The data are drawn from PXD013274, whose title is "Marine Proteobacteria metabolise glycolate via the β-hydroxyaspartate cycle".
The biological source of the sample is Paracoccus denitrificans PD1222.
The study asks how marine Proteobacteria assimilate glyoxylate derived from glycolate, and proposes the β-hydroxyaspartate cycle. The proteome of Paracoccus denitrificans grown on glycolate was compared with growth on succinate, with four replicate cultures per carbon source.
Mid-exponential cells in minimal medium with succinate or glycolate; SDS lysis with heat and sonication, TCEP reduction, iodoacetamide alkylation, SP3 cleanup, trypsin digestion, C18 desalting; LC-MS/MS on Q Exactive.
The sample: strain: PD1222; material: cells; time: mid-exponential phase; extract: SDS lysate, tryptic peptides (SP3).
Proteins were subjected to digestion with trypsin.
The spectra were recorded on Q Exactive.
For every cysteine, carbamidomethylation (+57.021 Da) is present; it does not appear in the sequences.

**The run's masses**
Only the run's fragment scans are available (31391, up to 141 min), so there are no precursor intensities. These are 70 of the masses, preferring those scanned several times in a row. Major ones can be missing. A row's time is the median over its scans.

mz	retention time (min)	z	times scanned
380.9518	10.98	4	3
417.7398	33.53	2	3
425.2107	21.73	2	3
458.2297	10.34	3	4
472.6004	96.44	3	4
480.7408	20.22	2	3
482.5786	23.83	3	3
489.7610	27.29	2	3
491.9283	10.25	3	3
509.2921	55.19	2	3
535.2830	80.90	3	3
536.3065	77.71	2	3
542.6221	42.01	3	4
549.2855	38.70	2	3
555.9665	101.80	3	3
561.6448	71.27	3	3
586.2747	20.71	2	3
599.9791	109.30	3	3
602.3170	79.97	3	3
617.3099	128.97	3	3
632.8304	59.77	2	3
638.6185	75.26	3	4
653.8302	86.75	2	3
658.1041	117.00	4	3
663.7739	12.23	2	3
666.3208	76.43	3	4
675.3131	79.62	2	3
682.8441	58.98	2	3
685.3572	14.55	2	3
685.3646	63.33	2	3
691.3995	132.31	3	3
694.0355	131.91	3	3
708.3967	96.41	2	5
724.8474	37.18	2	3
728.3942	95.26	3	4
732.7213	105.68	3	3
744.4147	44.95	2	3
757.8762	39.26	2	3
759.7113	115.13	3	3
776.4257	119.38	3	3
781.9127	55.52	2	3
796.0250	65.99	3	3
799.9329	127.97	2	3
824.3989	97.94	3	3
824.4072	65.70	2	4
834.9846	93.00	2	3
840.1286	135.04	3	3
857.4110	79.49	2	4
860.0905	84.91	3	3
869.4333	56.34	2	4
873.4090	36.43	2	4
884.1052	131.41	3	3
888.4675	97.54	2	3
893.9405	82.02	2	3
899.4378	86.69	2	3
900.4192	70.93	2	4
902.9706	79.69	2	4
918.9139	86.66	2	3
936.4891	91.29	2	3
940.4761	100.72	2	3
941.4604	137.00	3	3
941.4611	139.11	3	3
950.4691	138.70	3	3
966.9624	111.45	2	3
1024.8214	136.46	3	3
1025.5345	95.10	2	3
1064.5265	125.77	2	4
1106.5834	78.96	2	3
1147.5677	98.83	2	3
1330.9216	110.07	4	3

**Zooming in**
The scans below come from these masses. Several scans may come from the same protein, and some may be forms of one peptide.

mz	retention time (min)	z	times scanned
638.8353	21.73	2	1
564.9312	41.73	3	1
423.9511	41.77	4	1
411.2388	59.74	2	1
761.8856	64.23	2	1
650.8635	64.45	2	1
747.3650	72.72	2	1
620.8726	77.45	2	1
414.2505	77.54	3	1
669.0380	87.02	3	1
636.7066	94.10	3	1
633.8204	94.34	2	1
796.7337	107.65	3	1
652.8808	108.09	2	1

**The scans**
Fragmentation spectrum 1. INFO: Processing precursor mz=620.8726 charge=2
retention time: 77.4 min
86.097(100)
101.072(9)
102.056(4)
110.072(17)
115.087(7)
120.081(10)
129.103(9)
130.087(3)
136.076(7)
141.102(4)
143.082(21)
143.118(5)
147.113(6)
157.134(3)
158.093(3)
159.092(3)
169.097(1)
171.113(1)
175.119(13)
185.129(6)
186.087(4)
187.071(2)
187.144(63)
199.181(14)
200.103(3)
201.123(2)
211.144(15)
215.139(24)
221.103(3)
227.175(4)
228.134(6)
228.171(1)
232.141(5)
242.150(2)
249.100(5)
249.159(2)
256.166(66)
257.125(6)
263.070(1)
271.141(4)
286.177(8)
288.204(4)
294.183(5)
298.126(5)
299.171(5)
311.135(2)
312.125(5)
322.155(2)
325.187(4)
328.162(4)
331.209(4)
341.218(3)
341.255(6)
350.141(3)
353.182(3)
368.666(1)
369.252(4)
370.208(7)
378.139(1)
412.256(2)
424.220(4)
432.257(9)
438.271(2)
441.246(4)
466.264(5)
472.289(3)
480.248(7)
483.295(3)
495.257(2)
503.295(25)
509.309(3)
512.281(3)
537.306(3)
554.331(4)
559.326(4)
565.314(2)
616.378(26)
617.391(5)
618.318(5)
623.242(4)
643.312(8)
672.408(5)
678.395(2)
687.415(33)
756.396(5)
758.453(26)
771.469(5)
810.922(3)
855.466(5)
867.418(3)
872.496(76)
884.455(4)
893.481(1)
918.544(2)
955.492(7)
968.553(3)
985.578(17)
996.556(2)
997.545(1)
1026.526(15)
Ions assigned:
| m/z | ion |
|---|---|
| 86.10 | imm. L/I |
| 115.09 | a2 |
| 143.08 | b2 |
| 157.13 | AL-CO internal |
| 158.09 | y1-NH3 |
| 175.12 | y1 |
| 185.13 | AL internal |
| 186.09 | NA internal |
| 199.18 | LI-CO internal |
| 201.12 | TV internal |
| 227.18 | LI internal |
| 228.13 | IN internal |
| 228.17 | a3 |
| 232.14 | y2 |
| 256.17 | b3 |
| 257.13 | NAA internal |
| 286.18 | IAT internal |
| 299.17 | INA internal |
| 331.21 | y3 |
| 341.22 | LIN internal |
| 341.26 | a4 |
| 369.25 | b4 |
| 370.21 | INAA internal |
| 412.26 | ALIN internal |
| 432.26 | y4 |
| 466.26 | b5-NH3 |
| 483.30 | b5 |
| 503.30 | y5 |
| 537.31 | b6-NH3 |
| 554.33 | b6 |
| 616.38 | y6 |
| 687.42 | y7 |
| 758.45 | y8 |
| 855.47 | y9-NH3 |
| 872.50 | y9 |
| 968.55 | y10-NH3 |
| 985.58 | y10 |
Interpretation: AALINAAIATVGR
Reliability: near certain, 99%
Protein: HTH-type transcriptional regulator BetI (betI, A1B399)

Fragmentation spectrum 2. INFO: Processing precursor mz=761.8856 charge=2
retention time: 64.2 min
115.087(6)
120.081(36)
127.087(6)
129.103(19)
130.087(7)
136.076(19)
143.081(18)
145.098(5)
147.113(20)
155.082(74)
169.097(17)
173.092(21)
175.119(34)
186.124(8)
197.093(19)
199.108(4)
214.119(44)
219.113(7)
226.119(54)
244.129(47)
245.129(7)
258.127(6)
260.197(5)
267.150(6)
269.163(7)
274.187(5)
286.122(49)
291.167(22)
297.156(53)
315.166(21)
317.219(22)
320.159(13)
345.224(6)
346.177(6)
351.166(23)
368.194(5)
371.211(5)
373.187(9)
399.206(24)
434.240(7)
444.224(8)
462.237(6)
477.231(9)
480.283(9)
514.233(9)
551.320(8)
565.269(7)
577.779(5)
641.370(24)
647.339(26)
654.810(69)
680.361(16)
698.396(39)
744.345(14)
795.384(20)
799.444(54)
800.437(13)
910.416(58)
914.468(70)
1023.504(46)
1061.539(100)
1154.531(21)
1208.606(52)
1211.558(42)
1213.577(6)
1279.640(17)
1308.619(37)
Ions assigned:
| m/z | ion |
|---|---|
| 115.09 | a2 |
| 120.08 | imm. F |
| 127.09 | GP-CO internal |
| 143.08 | b2 |
| 145.10 | AT-CO internal |
| 155.08 | GP internal |
| 173.09 | AT internal |
| 175.12 | y1 |
| 219.11 | AF internal |
| 226.12 | b3-H2O |
| 244.13 | b3 |
| 274.19 | y2 |
| 297.16 | b4-H2O |
| 315.17 | b4 |
| 320.16 | TAF internal |
| 345.22 | y3 |
| 368.19 | PQAA internal |
| 434.24 | a5 |
| 444.22 | b5-H2O |
| 462.24 | b5 |
| 641.37 | y6 |
| 698.40 | y7 |
| 799.44 | y8 |
| 914.47 | y9 |
| 1061.54 | y10 |
| 1208.61 | y11 |
| 1279.64 | y12 |
Interpretation: AATAFFDTGPQAAVR
Reliability: near certain, 99%
Protein: Transcriptional regulator, TetR family (Pden_0232, A1AYK2)

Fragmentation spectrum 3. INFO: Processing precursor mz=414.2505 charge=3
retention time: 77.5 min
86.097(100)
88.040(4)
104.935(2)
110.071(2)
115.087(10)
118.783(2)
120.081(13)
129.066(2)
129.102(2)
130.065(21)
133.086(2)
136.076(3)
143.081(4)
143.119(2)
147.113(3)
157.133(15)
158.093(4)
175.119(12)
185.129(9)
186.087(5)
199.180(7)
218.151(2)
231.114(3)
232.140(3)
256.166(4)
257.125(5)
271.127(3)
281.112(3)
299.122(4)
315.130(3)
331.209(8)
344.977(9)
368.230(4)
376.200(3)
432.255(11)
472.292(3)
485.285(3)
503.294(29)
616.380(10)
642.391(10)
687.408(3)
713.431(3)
The same neutral mass as scan 1, at another charge and at about the same time. Shared peaks include that scan's b3, y1, y2, y3, y4, y5, y6 and y7.
Ions assigned:
| m/z | ion |
|---|---|
| 86.10 | imm. L/I |
| 115.09 | a2 |
| 143.08 | b2 |
| 157.13 | AL-CO internal |
| 158.09 | y1-NH3 |
| 175.12 | y1 |
| 185.13 | AL internal |
| 186.09 | NA internal |
| 232.14 | y2 |
| 256.17 | b3 |
| 257.13 | NAA internal |
| 331.21 | y3 |
| 432.26 | y4 |
| 485.29 | y5-H2O |
| 503.29 | y5 |
| 616.38 | y6 |
| 687.41 | y7 |
Interpretation: AALINAAIATVGR
Reliability: near certain, 99%
Protein: HTH-type transcriptional regulator BetI (betI, A1B399)

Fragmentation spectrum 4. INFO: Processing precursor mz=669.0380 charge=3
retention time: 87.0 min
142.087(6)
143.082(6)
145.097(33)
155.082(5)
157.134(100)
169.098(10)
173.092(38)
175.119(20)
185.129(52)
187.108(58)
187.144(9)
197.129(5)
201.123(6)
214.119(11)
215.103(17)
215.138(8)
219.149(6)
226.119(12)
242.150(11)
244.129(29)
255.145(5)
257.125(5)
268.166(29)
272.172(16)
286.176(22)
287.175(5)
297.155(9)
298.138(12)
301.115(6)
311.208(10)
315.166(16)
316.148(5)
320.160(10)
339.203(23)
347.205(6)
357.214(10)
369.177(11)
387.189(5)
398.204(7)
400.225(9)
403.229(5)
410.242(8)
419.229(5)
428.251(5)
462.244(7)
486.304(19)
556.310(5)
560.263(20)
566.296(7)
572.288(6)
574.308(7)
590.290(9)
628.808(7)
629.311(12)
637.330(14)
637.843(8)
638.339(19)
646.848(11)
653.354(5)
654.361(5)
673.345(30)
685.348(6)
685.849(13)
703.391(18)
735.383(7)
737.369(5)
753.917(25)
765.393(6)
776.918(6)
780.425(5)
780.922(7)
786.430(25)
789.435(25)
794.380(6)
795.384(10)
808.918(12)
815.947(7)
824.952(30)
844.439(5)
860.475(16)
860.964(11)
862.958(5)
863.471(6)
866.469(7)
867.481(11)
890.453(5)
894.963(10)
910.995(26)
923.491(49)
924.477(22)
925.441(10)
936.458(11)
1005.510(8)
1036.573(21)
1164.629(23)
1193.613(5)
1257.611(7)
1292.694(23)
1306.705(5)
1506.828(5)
Ions assigned:
| m/z | ion |
|---|---|
| 143.08 | AA internal |
| 145.10 | TA-CO internal |
| 155.08 | TA-H2O internal |
| 157.13 | a2 |
| 173.09 | TA internal |
| 175.12 | y1 |
| 185.13 | b2 |
| 187.14 | IT-CO internal |
| 197.13 | IT-H2O internal |
| 214.12 | AAA internal |
| 215.14 | IT internal |
| 226.12 | QP internal |
| 242.15 | IQ internal |
| 244.13 | TAA internal |
| 255.15 | y2-NH3 |
| 257.13 | QQ internal |
| 268.17 | b3-H2O |
| 272.17 | y2 |
| 286.18 | b3 |
| 315.17 | TAAA internal |
| 339.20 | b4-H2O |
| 357.21 | b4 |
| 400.23 | y3 |
| 410.24 | b5-H2O |
| 428.25 | b5 |
| 462.24 | y7++ |
| 560.26 | y4 |
| 574.31 | y9-NH3++ |
| 638.34 | y10-NH3++ |
| 646.85 | y10++ |
| 673.35 | y5 |
| 703.39 | y11++ |
| 753.92 | y12++ |
| 780.43 | y13-H2O++ |
| 780.92 | y13-NH3++ |
| 786.43 | y6 |
| 789.44 | y13++ |
| 815.95 | y14-H2O++ |
| 824.95 | y14++ |
| 860.48 | y15++ |
| 867.48 | b16++ |
| 911.00 | y16++ |
| 923.49 | y7 |
| 1036.57 | y8 |
| 1164.63 | y9 |
| 1292.69 | y10 |
| 1506.83 | y12 |
Interpretation: AITAAATIQQLHLLCQPR
Reliability: near certain, 99%
Protein: Transcriptional regulator, TetR family (Pden_0232, A1AYK2)
Apparently also in the isolation window: KNVVDPVNIVEGFGADTAR, 3+, precursor 667.69. Ions: y3 347.21, b5 556.31, y6 590.29, y8 794.38, b8 866.47

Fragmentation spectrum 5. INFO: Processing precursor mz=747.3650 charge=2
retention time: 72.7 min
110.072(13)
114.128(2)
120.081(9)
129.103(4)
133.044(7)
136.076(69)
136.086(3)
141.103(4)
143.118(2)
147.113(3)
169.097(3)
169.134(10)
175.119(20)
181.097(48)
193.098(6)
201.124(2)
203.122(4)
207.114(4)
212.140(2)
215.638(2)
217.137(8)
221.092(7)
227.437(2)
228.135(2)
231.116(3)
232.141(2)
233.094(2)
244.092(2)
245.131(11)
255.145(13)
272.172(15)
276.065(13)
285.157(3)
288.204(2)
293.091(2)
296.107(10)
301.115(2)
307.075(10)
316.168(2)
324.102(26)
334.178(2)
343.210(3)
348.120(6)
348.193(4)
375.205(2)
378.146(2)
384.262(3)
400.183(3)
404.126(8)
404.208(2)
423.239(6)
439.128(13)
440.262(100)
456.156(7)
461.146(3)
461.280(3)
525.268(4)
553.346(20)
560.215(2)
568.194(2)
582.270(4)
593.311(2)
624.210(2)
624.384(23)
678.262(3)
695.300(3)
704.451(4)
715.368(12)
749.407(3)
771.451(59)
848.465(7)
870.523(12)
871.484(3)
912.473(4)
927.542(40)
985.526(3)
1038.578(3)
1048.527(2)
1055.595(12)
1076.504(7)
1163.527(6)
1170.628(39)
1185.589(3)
Ions assigned:
| m/z | ion |
|---|---|
| 120.08 | imm. F |
| 133.04 | imm. C(cam) |
| 136.08 | imm. Y |
| 141.10 | PA-CO internal |
| 169.10 | PA internal |
| 175.12 | y1 |
| 244.09 | DQ internal |
| 255.15 | y2-NH3 |
| 272.17 | y2 |
| 276.07 | CD internal |
| 285.16 | QGV internal |
| 296.11 | a2 |
| 301.12 | DQG internal |
| 324.10 | b2 |
| 343.21 | y3 |
| 375.21 | GVFA internal |
| 400.18 | DQGV internal |
| 404.13 | CDQ internal |
| 423.24 | y4-NH3 |
| 439.13 | b3 |
| 440.26 | y4 |
| 461.15 | CDQG internal |
| 553.35 | y5 |
| 624.21 | b5 |
| 624.38 | y6 |
| 771.45 | y7 |
| 870.52 | y8 |
| 927.54 | y9 |
| 1038.58 | y10-NH3 |
| 1055.60 | y10 |
| 1170.63 | y11 |
Interpretation: YCDQGVFAIPAPR
Reliability: near certain, 99%
Protein: Transcriptional regulator, TetR family (Pden_0232, A1AYK2)

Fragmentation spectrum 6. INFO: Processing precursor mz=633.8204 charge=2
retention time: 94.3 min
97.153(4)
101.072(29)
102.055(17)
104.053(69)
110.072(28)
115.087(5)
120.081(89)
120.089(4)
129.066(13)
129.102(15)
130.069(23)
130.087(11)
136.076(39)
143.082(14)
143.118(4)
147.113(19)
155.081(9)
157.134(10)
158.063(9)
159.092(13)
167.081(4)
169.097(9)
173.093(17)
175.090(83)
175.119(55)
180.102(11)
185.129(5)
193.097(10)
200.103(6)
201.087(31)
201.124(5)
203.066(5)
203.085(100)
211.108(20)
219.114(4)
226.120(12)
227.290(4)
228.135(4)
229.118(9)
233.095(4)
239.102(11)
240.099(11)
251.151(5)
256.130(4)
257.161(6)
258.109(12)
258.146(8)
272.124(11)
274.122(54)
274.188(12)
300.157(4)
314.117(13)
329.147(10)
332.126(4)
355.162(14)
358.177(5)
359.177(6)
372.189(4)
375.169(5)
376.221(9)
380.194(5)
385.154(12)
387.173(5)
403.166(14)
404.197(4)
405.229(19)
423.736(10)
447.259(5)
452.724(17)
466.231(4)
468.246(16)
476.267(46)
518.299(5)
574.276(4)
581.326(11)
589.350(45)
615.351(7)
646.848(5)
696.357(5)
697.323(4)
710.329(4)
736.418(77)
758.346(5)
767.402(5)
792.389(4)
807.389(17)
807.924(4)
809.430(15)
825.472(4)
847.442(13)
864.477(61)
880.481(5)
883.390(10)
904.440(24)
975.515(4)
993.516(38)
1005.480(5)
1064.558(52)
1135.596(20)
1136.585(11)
Ions assigned:
| m/z | ion |
|---|---|
| 101.07 | imm. Q |
| 102.06 | imm. E |
| 104.05 | imm. M |
| 115.09 | AA-CO internal |
| 120.08 | imm. F |
| 143.08 | AA internal |
| 157.13 | LA-CO internal |
| 173.09 | AE-CO internal |
| 175.09 | a2 |
| 175.12 | y1 |
| 185.13 | LA internal |
| 201.09 | AE internal |
| 203.09 | b2 |
| 240.10 | EQ-H2O internal |
| 257.16 | y2-NH3 |
| 258.11 | EQ internal |
| 272.12 | AAE internal |
| 274.12 | b3 |
| 274.19 | y2 |
| 329.15 | AEQ internal |
| 375.17 | a4 |
| 385.15 | b4-H2O |
| 403.17 | b4 |
| 405.23 | y3 |
| 476.27 | y4 |
| 589.35 | y5 |
| 736.42 | y6 |
| 864.48 | y7 |
| 975.52 | y8-H2O |
| 993.52 | y8 |
| 1064.56 | y9 |
| 1135.60 | y10 |
Interpretation: MAAEQFLAMVR
Reliability: near certain, 99%
Protein: Transcriptional regulator, TetR family (Pden_0232, A1AYK2)

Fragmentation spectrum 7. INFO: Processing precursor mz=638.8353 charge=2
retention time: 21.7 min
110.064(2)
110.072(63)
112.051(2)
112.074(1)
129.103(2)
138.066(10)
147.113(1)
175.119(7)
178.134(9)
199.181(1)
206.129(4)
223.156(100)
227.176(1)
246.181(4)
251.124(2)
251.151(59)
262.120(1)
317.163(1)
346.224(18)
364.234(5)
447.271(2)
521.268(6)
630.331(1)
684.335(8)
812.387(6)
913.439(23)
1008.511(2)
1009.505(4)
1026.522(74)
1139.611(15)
Ions assigned:
| m/z | ion |
|---|---|
| 110.07 | imm. H |
| 175.12 | y1 |
| 199.18 | IL-CO internal |
| 223.16 | a2 |
| 227.18 | IL internal |
| 251.15 | b2 |
| 346.22 | b3-H2O |
| 364.23 | b3 |
| 447.27 | b4-H2O |
| 521.27 | y5 |
| 684.34 | y6 |
| 812.39 | y7 |
| 913.44 | y8 |
| 1008.51 | y9-H2O |
| 1009.51 | y9-NH3 |
| 1026.52 | y9 |
| 1139.61 | y10 |
Interpretation: HILTQYGTSTR
Reliability: near certain, 99%
Protein: HTH-type transcriptional regulator BetI (betI, A1B399)

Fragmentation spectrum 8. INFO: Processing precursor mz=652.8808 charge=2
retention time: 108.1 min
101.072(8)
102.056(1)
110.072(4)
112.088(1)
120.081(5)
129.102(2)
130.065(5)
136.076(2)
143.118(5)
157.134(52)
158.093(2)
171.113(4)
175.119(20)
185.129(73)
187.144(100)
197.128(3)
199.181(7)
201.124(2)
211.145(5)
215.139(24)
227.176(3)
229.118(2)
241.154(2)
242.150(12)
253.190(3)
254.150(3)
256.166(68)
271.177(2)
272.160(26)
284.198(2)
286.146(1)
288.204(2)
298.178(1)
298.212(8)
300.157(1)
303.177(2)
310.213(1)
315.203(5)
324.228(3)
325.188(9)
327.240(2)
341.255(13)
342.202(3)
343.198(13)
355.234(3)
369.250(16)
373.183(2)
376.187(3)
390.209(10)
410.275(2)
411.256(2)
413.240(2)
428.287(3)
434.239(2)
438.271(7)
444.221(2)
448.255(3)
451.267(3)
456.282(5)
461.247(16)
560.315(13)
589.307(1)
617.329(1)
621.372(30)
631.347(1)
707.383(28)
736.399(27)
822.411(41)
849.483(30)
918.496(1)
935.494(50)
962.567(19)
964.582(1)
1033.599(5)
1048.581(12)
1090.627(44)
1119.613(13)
Ions assigned:
| m/z | ion |
|---|---|
| 112.09 | imm. R-NH3 |
| 136.08 | imm. Y |
| 143.12 | LG-CO internal |
| 157.13 | AL-CO internal |
| 158.09 | y1-NH3 |
| 171.11 | LG internal |
| 175.12 | y1 |
| 185.13 | AL internal |
| 187.14 | a2 |
| 197.13 | b2-H2O |
| 199.18 | LI-CO internal |
| 201.12 | ID-CO internal |
| 215.14 | b2 |
| 227.18 | LI internal |
| 229.12 | ID internal |
| 242.15 | LGA internal |
| 254.15 | b3-H2O |
| 271.18 | y2-NH3 |
| 272.16 | b3 |
| 288.20 | y2 |
| 298.21 | ALI internal |
| 315.20 | a4 |
| 325.19 | b4-H2O |
| 342.20 | LID internal |
| 343.20 | b4 |
| 355.23 | LGAL internal |
| 413.24 | ALID internal |
| 428.29 | a5 |
| 434.24 | y3-NH3 |
| 438.27 | b5-H2O |
| 451.27 | y3 |
| 456.28 | b5 |
| 621.37 | y5 |
| 736.40 | y6 |
| 849.48 | y7 |
| 962.57 | y8 |
| 1033.60 | y9 |
| 1090.63 | y10 |
Interpretation: TLGALIDGLYLR
Reliability: near certain, 99%
Protein: HTH-type transcriptional regulator BetI (betI, A1B399)

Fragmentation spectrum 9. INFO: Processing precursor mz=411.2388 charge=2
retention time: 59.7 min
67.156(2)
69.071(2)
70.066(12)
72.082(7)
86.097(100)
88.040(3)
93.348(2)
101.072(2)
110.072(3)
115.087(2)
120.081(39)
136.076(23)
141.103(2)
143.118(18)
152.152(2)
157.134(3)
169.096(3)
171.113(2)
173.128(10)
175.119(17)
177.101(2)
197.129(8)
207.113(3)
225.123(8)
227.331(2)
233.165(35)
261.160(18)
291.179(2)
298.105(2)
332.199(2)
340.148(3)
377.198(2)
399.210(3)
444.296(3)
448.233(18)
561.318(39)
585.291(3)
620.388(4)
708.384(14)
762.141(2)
Ions assigned:
| m/z | ion |
|---|---|
| 86.10 | imm. L/I |
| 120.08 | imm. F |
| 175.12 | y1 |
| 233.17 | a2 |
| 261.16 | b2 |
| 332.20 | FLA internal |
| 377.20 | y3 |
| 448.23 | y4 |
| 561.32 | y5 |
| 708.38 | y6 |
Interpretation: IFLAAMR
Reliability: near certain, 99%
Protein: HTH-type transcriptional regulator BetI (betI, A1B399)

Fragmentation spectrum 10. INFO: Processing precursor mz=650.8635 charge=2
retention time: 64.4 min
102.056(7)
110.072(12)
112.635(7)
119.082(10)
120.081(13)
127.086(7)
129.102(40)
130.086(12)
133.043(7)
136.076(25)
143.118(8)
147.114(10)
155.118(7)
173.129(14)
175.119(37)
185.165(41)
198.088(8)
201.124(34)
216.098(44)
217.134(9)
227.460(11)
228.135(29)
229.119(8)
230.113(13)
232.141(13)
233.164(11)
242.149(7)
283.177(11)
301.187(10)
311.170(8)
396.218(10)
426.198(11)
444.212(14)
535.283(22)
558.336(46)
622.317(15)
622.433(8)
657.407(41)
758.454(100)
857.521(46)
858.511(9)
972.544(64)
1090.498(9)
Ions assigned:
| m/z | ion |
|---|---|
| 173.13 | SL-CO internal |
| 175.12 | y1 |
| 198.09 | b3-H2O |
| 201.12 | SL internal |
| 216.10 | b3 |
| 229.12 | LD internal |
| 242.15 | QI internal |
| 311.17 | b4-H2O |
| 426.20 | b5-H2O |
| 444.21 | b5 |
| 558.34 | y5 |
| 657.41 | y6 |
| 758.45 | y7 |
| 857.52 | y8 |
| 972.54 | y9 |
Interpretation: AGSLDVTVAQIAR
Reliability: near certain, 99%
Protein: HTH-type transcriptional regulator BetI (betI, A1B399)

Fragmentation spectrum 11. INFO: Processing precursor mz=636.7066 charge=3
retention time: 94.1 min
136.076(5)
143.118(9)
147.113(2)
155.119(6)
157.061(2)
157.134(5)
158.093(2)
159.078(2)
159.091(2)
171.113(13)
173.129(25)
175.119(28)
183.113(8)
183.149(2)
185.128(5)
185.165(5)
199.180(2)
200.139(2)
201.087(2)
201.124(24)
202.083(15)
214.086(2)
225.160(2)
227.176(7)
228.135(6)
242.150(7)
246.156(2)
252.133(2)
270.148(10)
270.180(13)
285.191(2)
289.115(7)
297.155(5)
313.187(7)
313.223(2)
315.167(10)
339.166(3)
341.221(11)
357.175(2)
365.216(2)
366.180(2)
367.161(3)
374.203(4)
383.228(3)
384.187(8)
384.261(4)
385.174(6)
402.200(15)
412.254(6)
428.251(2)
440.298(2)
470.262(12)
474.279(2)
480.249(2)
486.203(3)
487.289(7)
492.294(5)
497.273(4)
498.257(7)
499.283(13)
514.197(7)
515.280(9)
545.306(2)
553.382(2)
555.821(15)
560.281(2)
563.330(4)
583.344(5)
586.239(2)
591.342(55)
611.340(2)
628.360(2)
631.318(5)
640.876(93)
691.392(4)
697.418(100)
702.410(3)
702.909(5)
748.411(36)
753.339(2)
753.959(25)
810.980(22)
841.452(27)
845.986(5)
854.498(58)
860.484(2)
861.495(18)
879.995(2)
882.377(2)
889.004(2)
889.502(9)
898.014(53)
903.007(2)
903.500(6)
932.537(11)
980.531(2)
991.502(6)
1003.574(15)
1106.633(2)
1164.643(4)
Ions assigned:
| m/z | ion |
|---|---|
| 143.12 | VA-CO internal |
| 157.13 | AL-CO internal |
| 158.09 | y1-NH3 |
| 171.11 | VA internal |
| 173.13 | a2 |
| 175.12 | y1 |
| 183.11 | b2-H2O |
| 185.13 | AL internal |
| 199.18 | LL-CO internal |
| 200.14 | NL-CO internal |
| 201.09 | AE internal |
| 201.12 | b2 |
| 202.08 | SN internal |
| 227.18 | LL internal |
| 228.14 | NL internal |
| 242.15 | LAG internal |
| 252.13 | y5++ |
| 270.15 | b3-H2O |
| 289.12 | SSN internal |
| 297.16 | SNL-H2O internal |
| 313.19 | LAGA internal |
| 315.17 | SNL internal |
| 341.22 | NLL internal |
| 374.20 | a4 |
| 384.19 | b4-H2O |
| 385.17 | b4-NH3 |
| 402.20 | b4 |
| 428.25 | SNLL internal |
| 440.30 | VALR internal |
| 487.29 | a5 |
| 497.27 | b5-H2O |
| 498.26 | b5-NH3 |
| 499.28 | y10++ |
| 515.28 | b5 |
| 555.82 | y11++ |
| 560.28 | y6 |
| 591.34 | y12++ |
| 611.34 | b6-NH3 |
| 628.36 | b6 |
| 631.32 | y7 |
| 640.88 | y13++ |
| 697.42 | y14++ |
| 753.96 | y15++ |
| 810.98 | y16++ |
| 841.45 | y9 |
| 845.99 | y17-NH3++ |
| 854.50 | y17++ |
| 889.00 | y18-H2O++ |
| 889.50 | y18-NH3++ |
| 898.01 | y18++ |
| 980.53 | y10-NH3 |
| 1164.64 | y12-NH3 |
Interpretation: LSSNLLVALRPLAGAGAER
Reliability: near certain, 99%
Protein: HTH-type transcriptional regulator BetI (betI, A1B399)

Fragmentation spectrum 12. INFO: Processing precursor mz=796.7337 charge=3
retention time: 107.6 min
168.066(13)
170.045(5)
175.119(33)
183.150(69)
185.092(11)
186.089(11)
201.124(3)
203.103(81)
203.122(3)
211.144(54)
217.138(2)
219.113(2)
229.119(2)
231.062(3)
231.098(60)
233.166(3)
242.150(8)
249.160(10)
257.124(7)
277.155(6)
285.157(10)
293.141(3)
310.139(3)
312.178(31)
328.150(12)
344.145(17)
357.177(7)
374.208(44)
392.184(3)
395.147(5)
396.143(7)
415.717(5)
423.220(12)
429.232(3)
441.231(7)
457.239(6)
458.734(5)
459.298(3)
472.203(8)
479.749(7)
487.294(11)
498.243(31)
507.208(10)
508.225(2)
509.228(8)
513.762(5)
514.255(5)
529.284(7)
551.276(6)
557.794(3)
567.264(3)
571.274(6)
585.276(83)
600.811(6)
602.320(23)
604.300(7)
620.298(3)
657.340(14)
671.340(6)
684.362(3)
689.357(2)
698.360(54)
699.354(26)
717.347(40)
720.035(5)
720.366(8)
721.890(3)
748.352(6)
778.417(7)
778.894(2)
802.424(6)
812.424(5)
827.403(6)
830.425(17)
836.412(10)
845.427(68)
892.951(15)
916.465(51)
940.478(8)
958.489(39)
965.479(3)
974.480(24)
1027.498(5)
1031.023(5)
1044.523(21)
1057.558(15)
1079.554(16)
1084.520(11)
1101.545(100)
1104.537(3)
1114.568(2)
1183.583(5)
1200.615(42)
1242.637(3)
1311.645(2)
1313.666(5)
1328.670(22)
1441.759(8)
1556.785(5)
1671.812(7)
Ions assigned:
| m/z | ion |
|---|---|
| 175.12 | y1 |
| 183.15 | PL-CO internal |
| 186.09 | GQ internal |
| 201.12 | LS internal |
| 203.10 | a2 |
| 211.14 | PL internal |
| 219.11 | AF internal |
| 229.12 | LD internal |
| 231.06 | DD internal |
| 231.10 | b2 |
| 242.15 | LQ internal |
| 249.16 | LY-CO internal |
| 257.12 | GQA internal |
| 277.16 | LY internal |
| 285.16 | QVG internal |
| 293.14 | y5++ |
| 310.14 | b3-H2O |
| 312.18 | y2 |
| 328.15 | b3 |
| 344.15 | LDD internal |
| 357.18 | DLQ internal |
| 374.21 | PLY internal |
| 392.18 | YLD internal |
| 423.22 | y7++ |
| 441.23 | b4 |
| 458.73 | y8++ |
| 472.20 | DDLQ internal |
| 487.29 | PLYL internal |
| 498.24 | y4 |
| 507.21 | YLDD internal |
| 513.76 | y9-H2O++ |
| 514.26 | y9-NH3++ |
| 551.28 | y10++ |
| 567.26 | y5-H2O |
| 585.28 | y5 |
| 600.81 | y11++ |
| 602.32 | PLYLD internal |
| 604.30 | b5 |
| 698.36 | y6 |
| 717.35 | PLYLDD internal |
| 720.04 | y19+++ |
| 720.37 | y19+++ 13C |
| 778.89 | y14++ |
| 836.41 | y15++ |
| 845.43 | y7 |
| 892.95 | y16++ |
| 916.47 | y8 |
| 965.48 | y17-H2O++ |
| 974.48 | y17++ |
| 1027.50 | y9-NH3 |
| 1031.02 | y18++ |
| 1044.52 | y9 |
| 1079.55 | y19++ |
| 1084.52 | y10-NH3 |
| 1101.55 | y10 |
| 1183.58 | y11-NH3 |
| 1200.62 | y11 |
| 1311.65 | y12-NH3 |
| 1328.67 | y12 |
| 1441.76 | y13 |
| 1556.79 | y14 |
| 1671.81 | y15 |
Interpretation: TEPLYLDDLQVGQAFLSGEHR
Reliability: near certain, 99%
Protein: MaoC domain protein dehydratase (Pden_4680, A1BB47)

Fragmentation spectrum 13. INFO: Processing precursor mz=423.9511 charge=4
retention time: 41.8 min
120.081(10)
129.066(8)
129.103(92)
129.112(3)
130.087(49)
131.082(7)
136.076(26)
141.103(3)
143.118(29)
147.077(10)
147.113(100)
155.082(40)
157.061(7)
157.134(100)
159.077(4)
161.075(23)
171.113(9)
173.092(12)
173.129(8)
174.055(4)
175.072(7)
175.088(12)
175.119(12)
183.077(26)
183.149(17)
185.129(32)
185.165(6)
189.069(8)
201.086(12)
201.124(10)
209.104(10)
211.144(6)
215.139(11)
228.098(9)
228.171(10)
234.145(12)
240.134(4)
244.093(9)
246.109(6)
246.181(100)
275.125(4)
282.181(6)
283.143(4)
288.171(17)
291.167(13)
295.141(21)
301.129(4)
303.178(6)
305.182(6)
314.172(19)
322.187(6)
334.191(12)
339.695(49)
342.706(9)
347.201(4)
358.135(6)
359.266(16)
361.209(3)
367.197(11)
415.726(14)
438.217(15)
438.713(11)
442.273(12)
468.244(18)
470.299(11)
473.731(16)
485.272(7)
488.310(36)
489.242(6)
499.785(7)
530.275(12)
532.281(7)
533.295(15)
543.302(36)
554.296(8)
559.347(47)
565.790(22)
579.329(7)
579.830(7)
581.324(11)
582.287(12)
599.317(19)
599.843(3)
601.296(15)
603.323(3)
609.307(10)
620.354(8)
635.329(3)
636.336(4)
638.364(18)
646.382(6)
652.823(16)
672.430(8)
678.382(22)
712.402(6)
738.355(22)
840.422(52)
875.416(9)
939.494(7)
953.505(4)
Ions assigned:
| m/z | ion |
|---|---|
| 120.08 | imm. F |
| 129.10 | y1-H2O |
| 130.09 | y1-NH3 |
| 136.08 | imm. Y |
| 147.11 | y1 |
| 173.09 | a2 |
| 183.08 | b2-H2O |
| 201.09 | b2 |
| 228.10 | SSA-H2O internal |
| 234.15 | y2 |
| 246.11 | SSA internal |
| 291.17 | y3 |
| 322.19 | LAH internal |
| 438.22 | y7++ |
| 473.73 | y8++ |
| 530.28 | y9++ |
| 565.79 | y10++ |
| 601.30 | y5 |
| 609.31 | y11++ |
| 652.82 | y12++ |
| 738.36 | y6 |
| 875.42 | y7 |
Interpretation: EAGMSSALAHHYFGSK
Reliability: near certain, 99%
Protein: HTH-type transcriptional regulator BetI (betI, A1B399)

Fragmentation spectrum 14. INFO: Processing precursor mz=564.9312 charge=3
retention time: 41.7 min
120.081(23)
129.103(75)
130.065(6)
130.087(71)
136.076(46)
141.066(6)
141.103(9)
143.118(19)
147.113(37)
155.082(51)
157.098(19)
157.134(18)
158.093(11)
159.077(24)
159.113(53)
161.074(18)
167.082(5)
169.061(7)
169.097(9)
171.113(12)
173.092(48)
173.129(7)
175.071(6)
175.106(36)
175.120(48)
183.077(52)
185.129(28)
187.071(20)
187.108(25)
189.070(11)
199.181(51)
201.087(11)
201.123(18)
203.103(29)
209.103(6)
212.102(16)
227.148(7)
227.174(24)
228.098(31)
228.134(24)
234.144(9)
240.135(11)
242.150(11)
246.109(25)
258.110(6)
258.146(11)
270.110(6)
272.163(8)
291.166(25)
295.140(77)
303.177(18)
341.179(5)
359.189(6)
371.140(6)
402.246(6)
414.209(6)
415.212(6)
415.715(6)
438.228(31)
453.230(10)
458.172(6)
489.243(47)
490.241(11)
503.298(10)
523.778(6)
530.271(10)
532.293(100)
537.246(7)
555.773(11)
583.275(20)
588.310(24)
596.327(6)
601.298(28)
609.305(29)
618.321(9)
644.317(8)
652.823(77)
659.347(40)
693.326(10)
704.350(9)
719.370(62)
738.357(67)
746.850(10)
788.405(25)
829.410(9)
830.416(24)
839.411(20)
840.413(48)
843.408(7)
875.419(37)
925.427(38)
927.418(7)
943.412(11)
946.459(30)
The same neutral mass as scan 13, in a different charge state and at about the same time. The peaks in common include scan 13's y2, y3, y5, y6, y7, y9++, y11++ and y12++.
Ions assigned:
| m/z | ion |
|---|---|
| 120.08 | imm. F |
| 129.10 | y1-H2O |
| 130.09 | y1-NH3 |
| 136.08 | imm. Y |
| 147.11 | y1 |
| 173.09 | a2 |
| 183.08 | b2-H2O |
| 201.09 | b2 |
| 228.10 | SSA-H2O internal |
| 234.14 | y2 |
| 246.11 | SSA internal |
| 258.11 | b3 |
| 272.16 | SAL internal |
| 291.17 | y3 |
| 359.19 | SSAL internal |
| 371.14 | b4-H2O |
| 438.23 | y4 |
| 458.17 | b5-H2O |
| 530.27 | y9++ |
| 601.30 | y5 |
| 609.31 | y11++ |
| 644.32 | y12-NH3++ |
| 652.82 | y12++ |
| 738.36 | y6 |
| 746.85 | y14++ |
| 875.42 | y7 |
| 946.46 | y8 |
Interpretation: EAGMSSALAHHYFGSK
Reliability: near certain, 99%
Protein: HTH-type transcriptional regulator BetI (betI, A1B399)

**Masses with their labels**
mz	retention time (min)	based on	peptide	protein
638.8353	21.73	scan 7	HILTQYGTSTR	betI
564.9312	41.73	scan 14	EAGMSSALAHHYFGSK	betI
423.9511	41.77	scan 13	EAGMSSALAHHYFGSK	betI
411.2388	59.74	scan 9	IFLAAMR	betI
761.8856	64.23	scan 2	AATAFFDTGPQAAVR	Transcriptional regulator, TetR family (A1AYK2)
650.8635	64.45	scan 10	AGSLDVTVAQIAR	betI
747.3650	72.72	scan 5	YCDQGVFAIPAPR	Transcriptional regulator, TetR family (A1AYK2)
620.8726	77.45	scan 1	AALINAAIATVGR	betI
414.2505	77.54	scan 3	AALINAAIATVGR	betI
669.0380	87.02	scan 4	AITAAATIQQLHLLCQPR	Transcriptional regulator, TetR family (A1AYK2)
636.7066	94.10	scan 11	LSSNLLVALRPLAGAGAER	betI
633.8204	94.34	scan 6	MAAEQFLAMVR	Transcriptional regulator, TetR family (A1AYK2)
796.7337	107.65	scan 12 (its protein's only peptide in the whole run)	TEPLYLDDLQVGQAFLSGEHR	MaoC domain protein dehydratase (A1BB47) (rests on one peptide)
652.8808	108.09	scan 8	TLGALIDGLYLR	betI

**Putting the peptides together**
- Scans 1, 3, 7, 8, 9, 10, 11, 13 and 14: 7 peptides of HTH-type transcriptional regulator BetI (betI, A1B399). These scans cover residues 12-53, 56-73, 131-149 and 153-164 of its 189 residues.
- Scans 2, 4, 5 and 6: 4 peptides of Transcriptional regulator, TetR family (Pden_0232, A1AYK2). These scans cover residues 123-140, 146-160 and 169-192 of its 230 residues.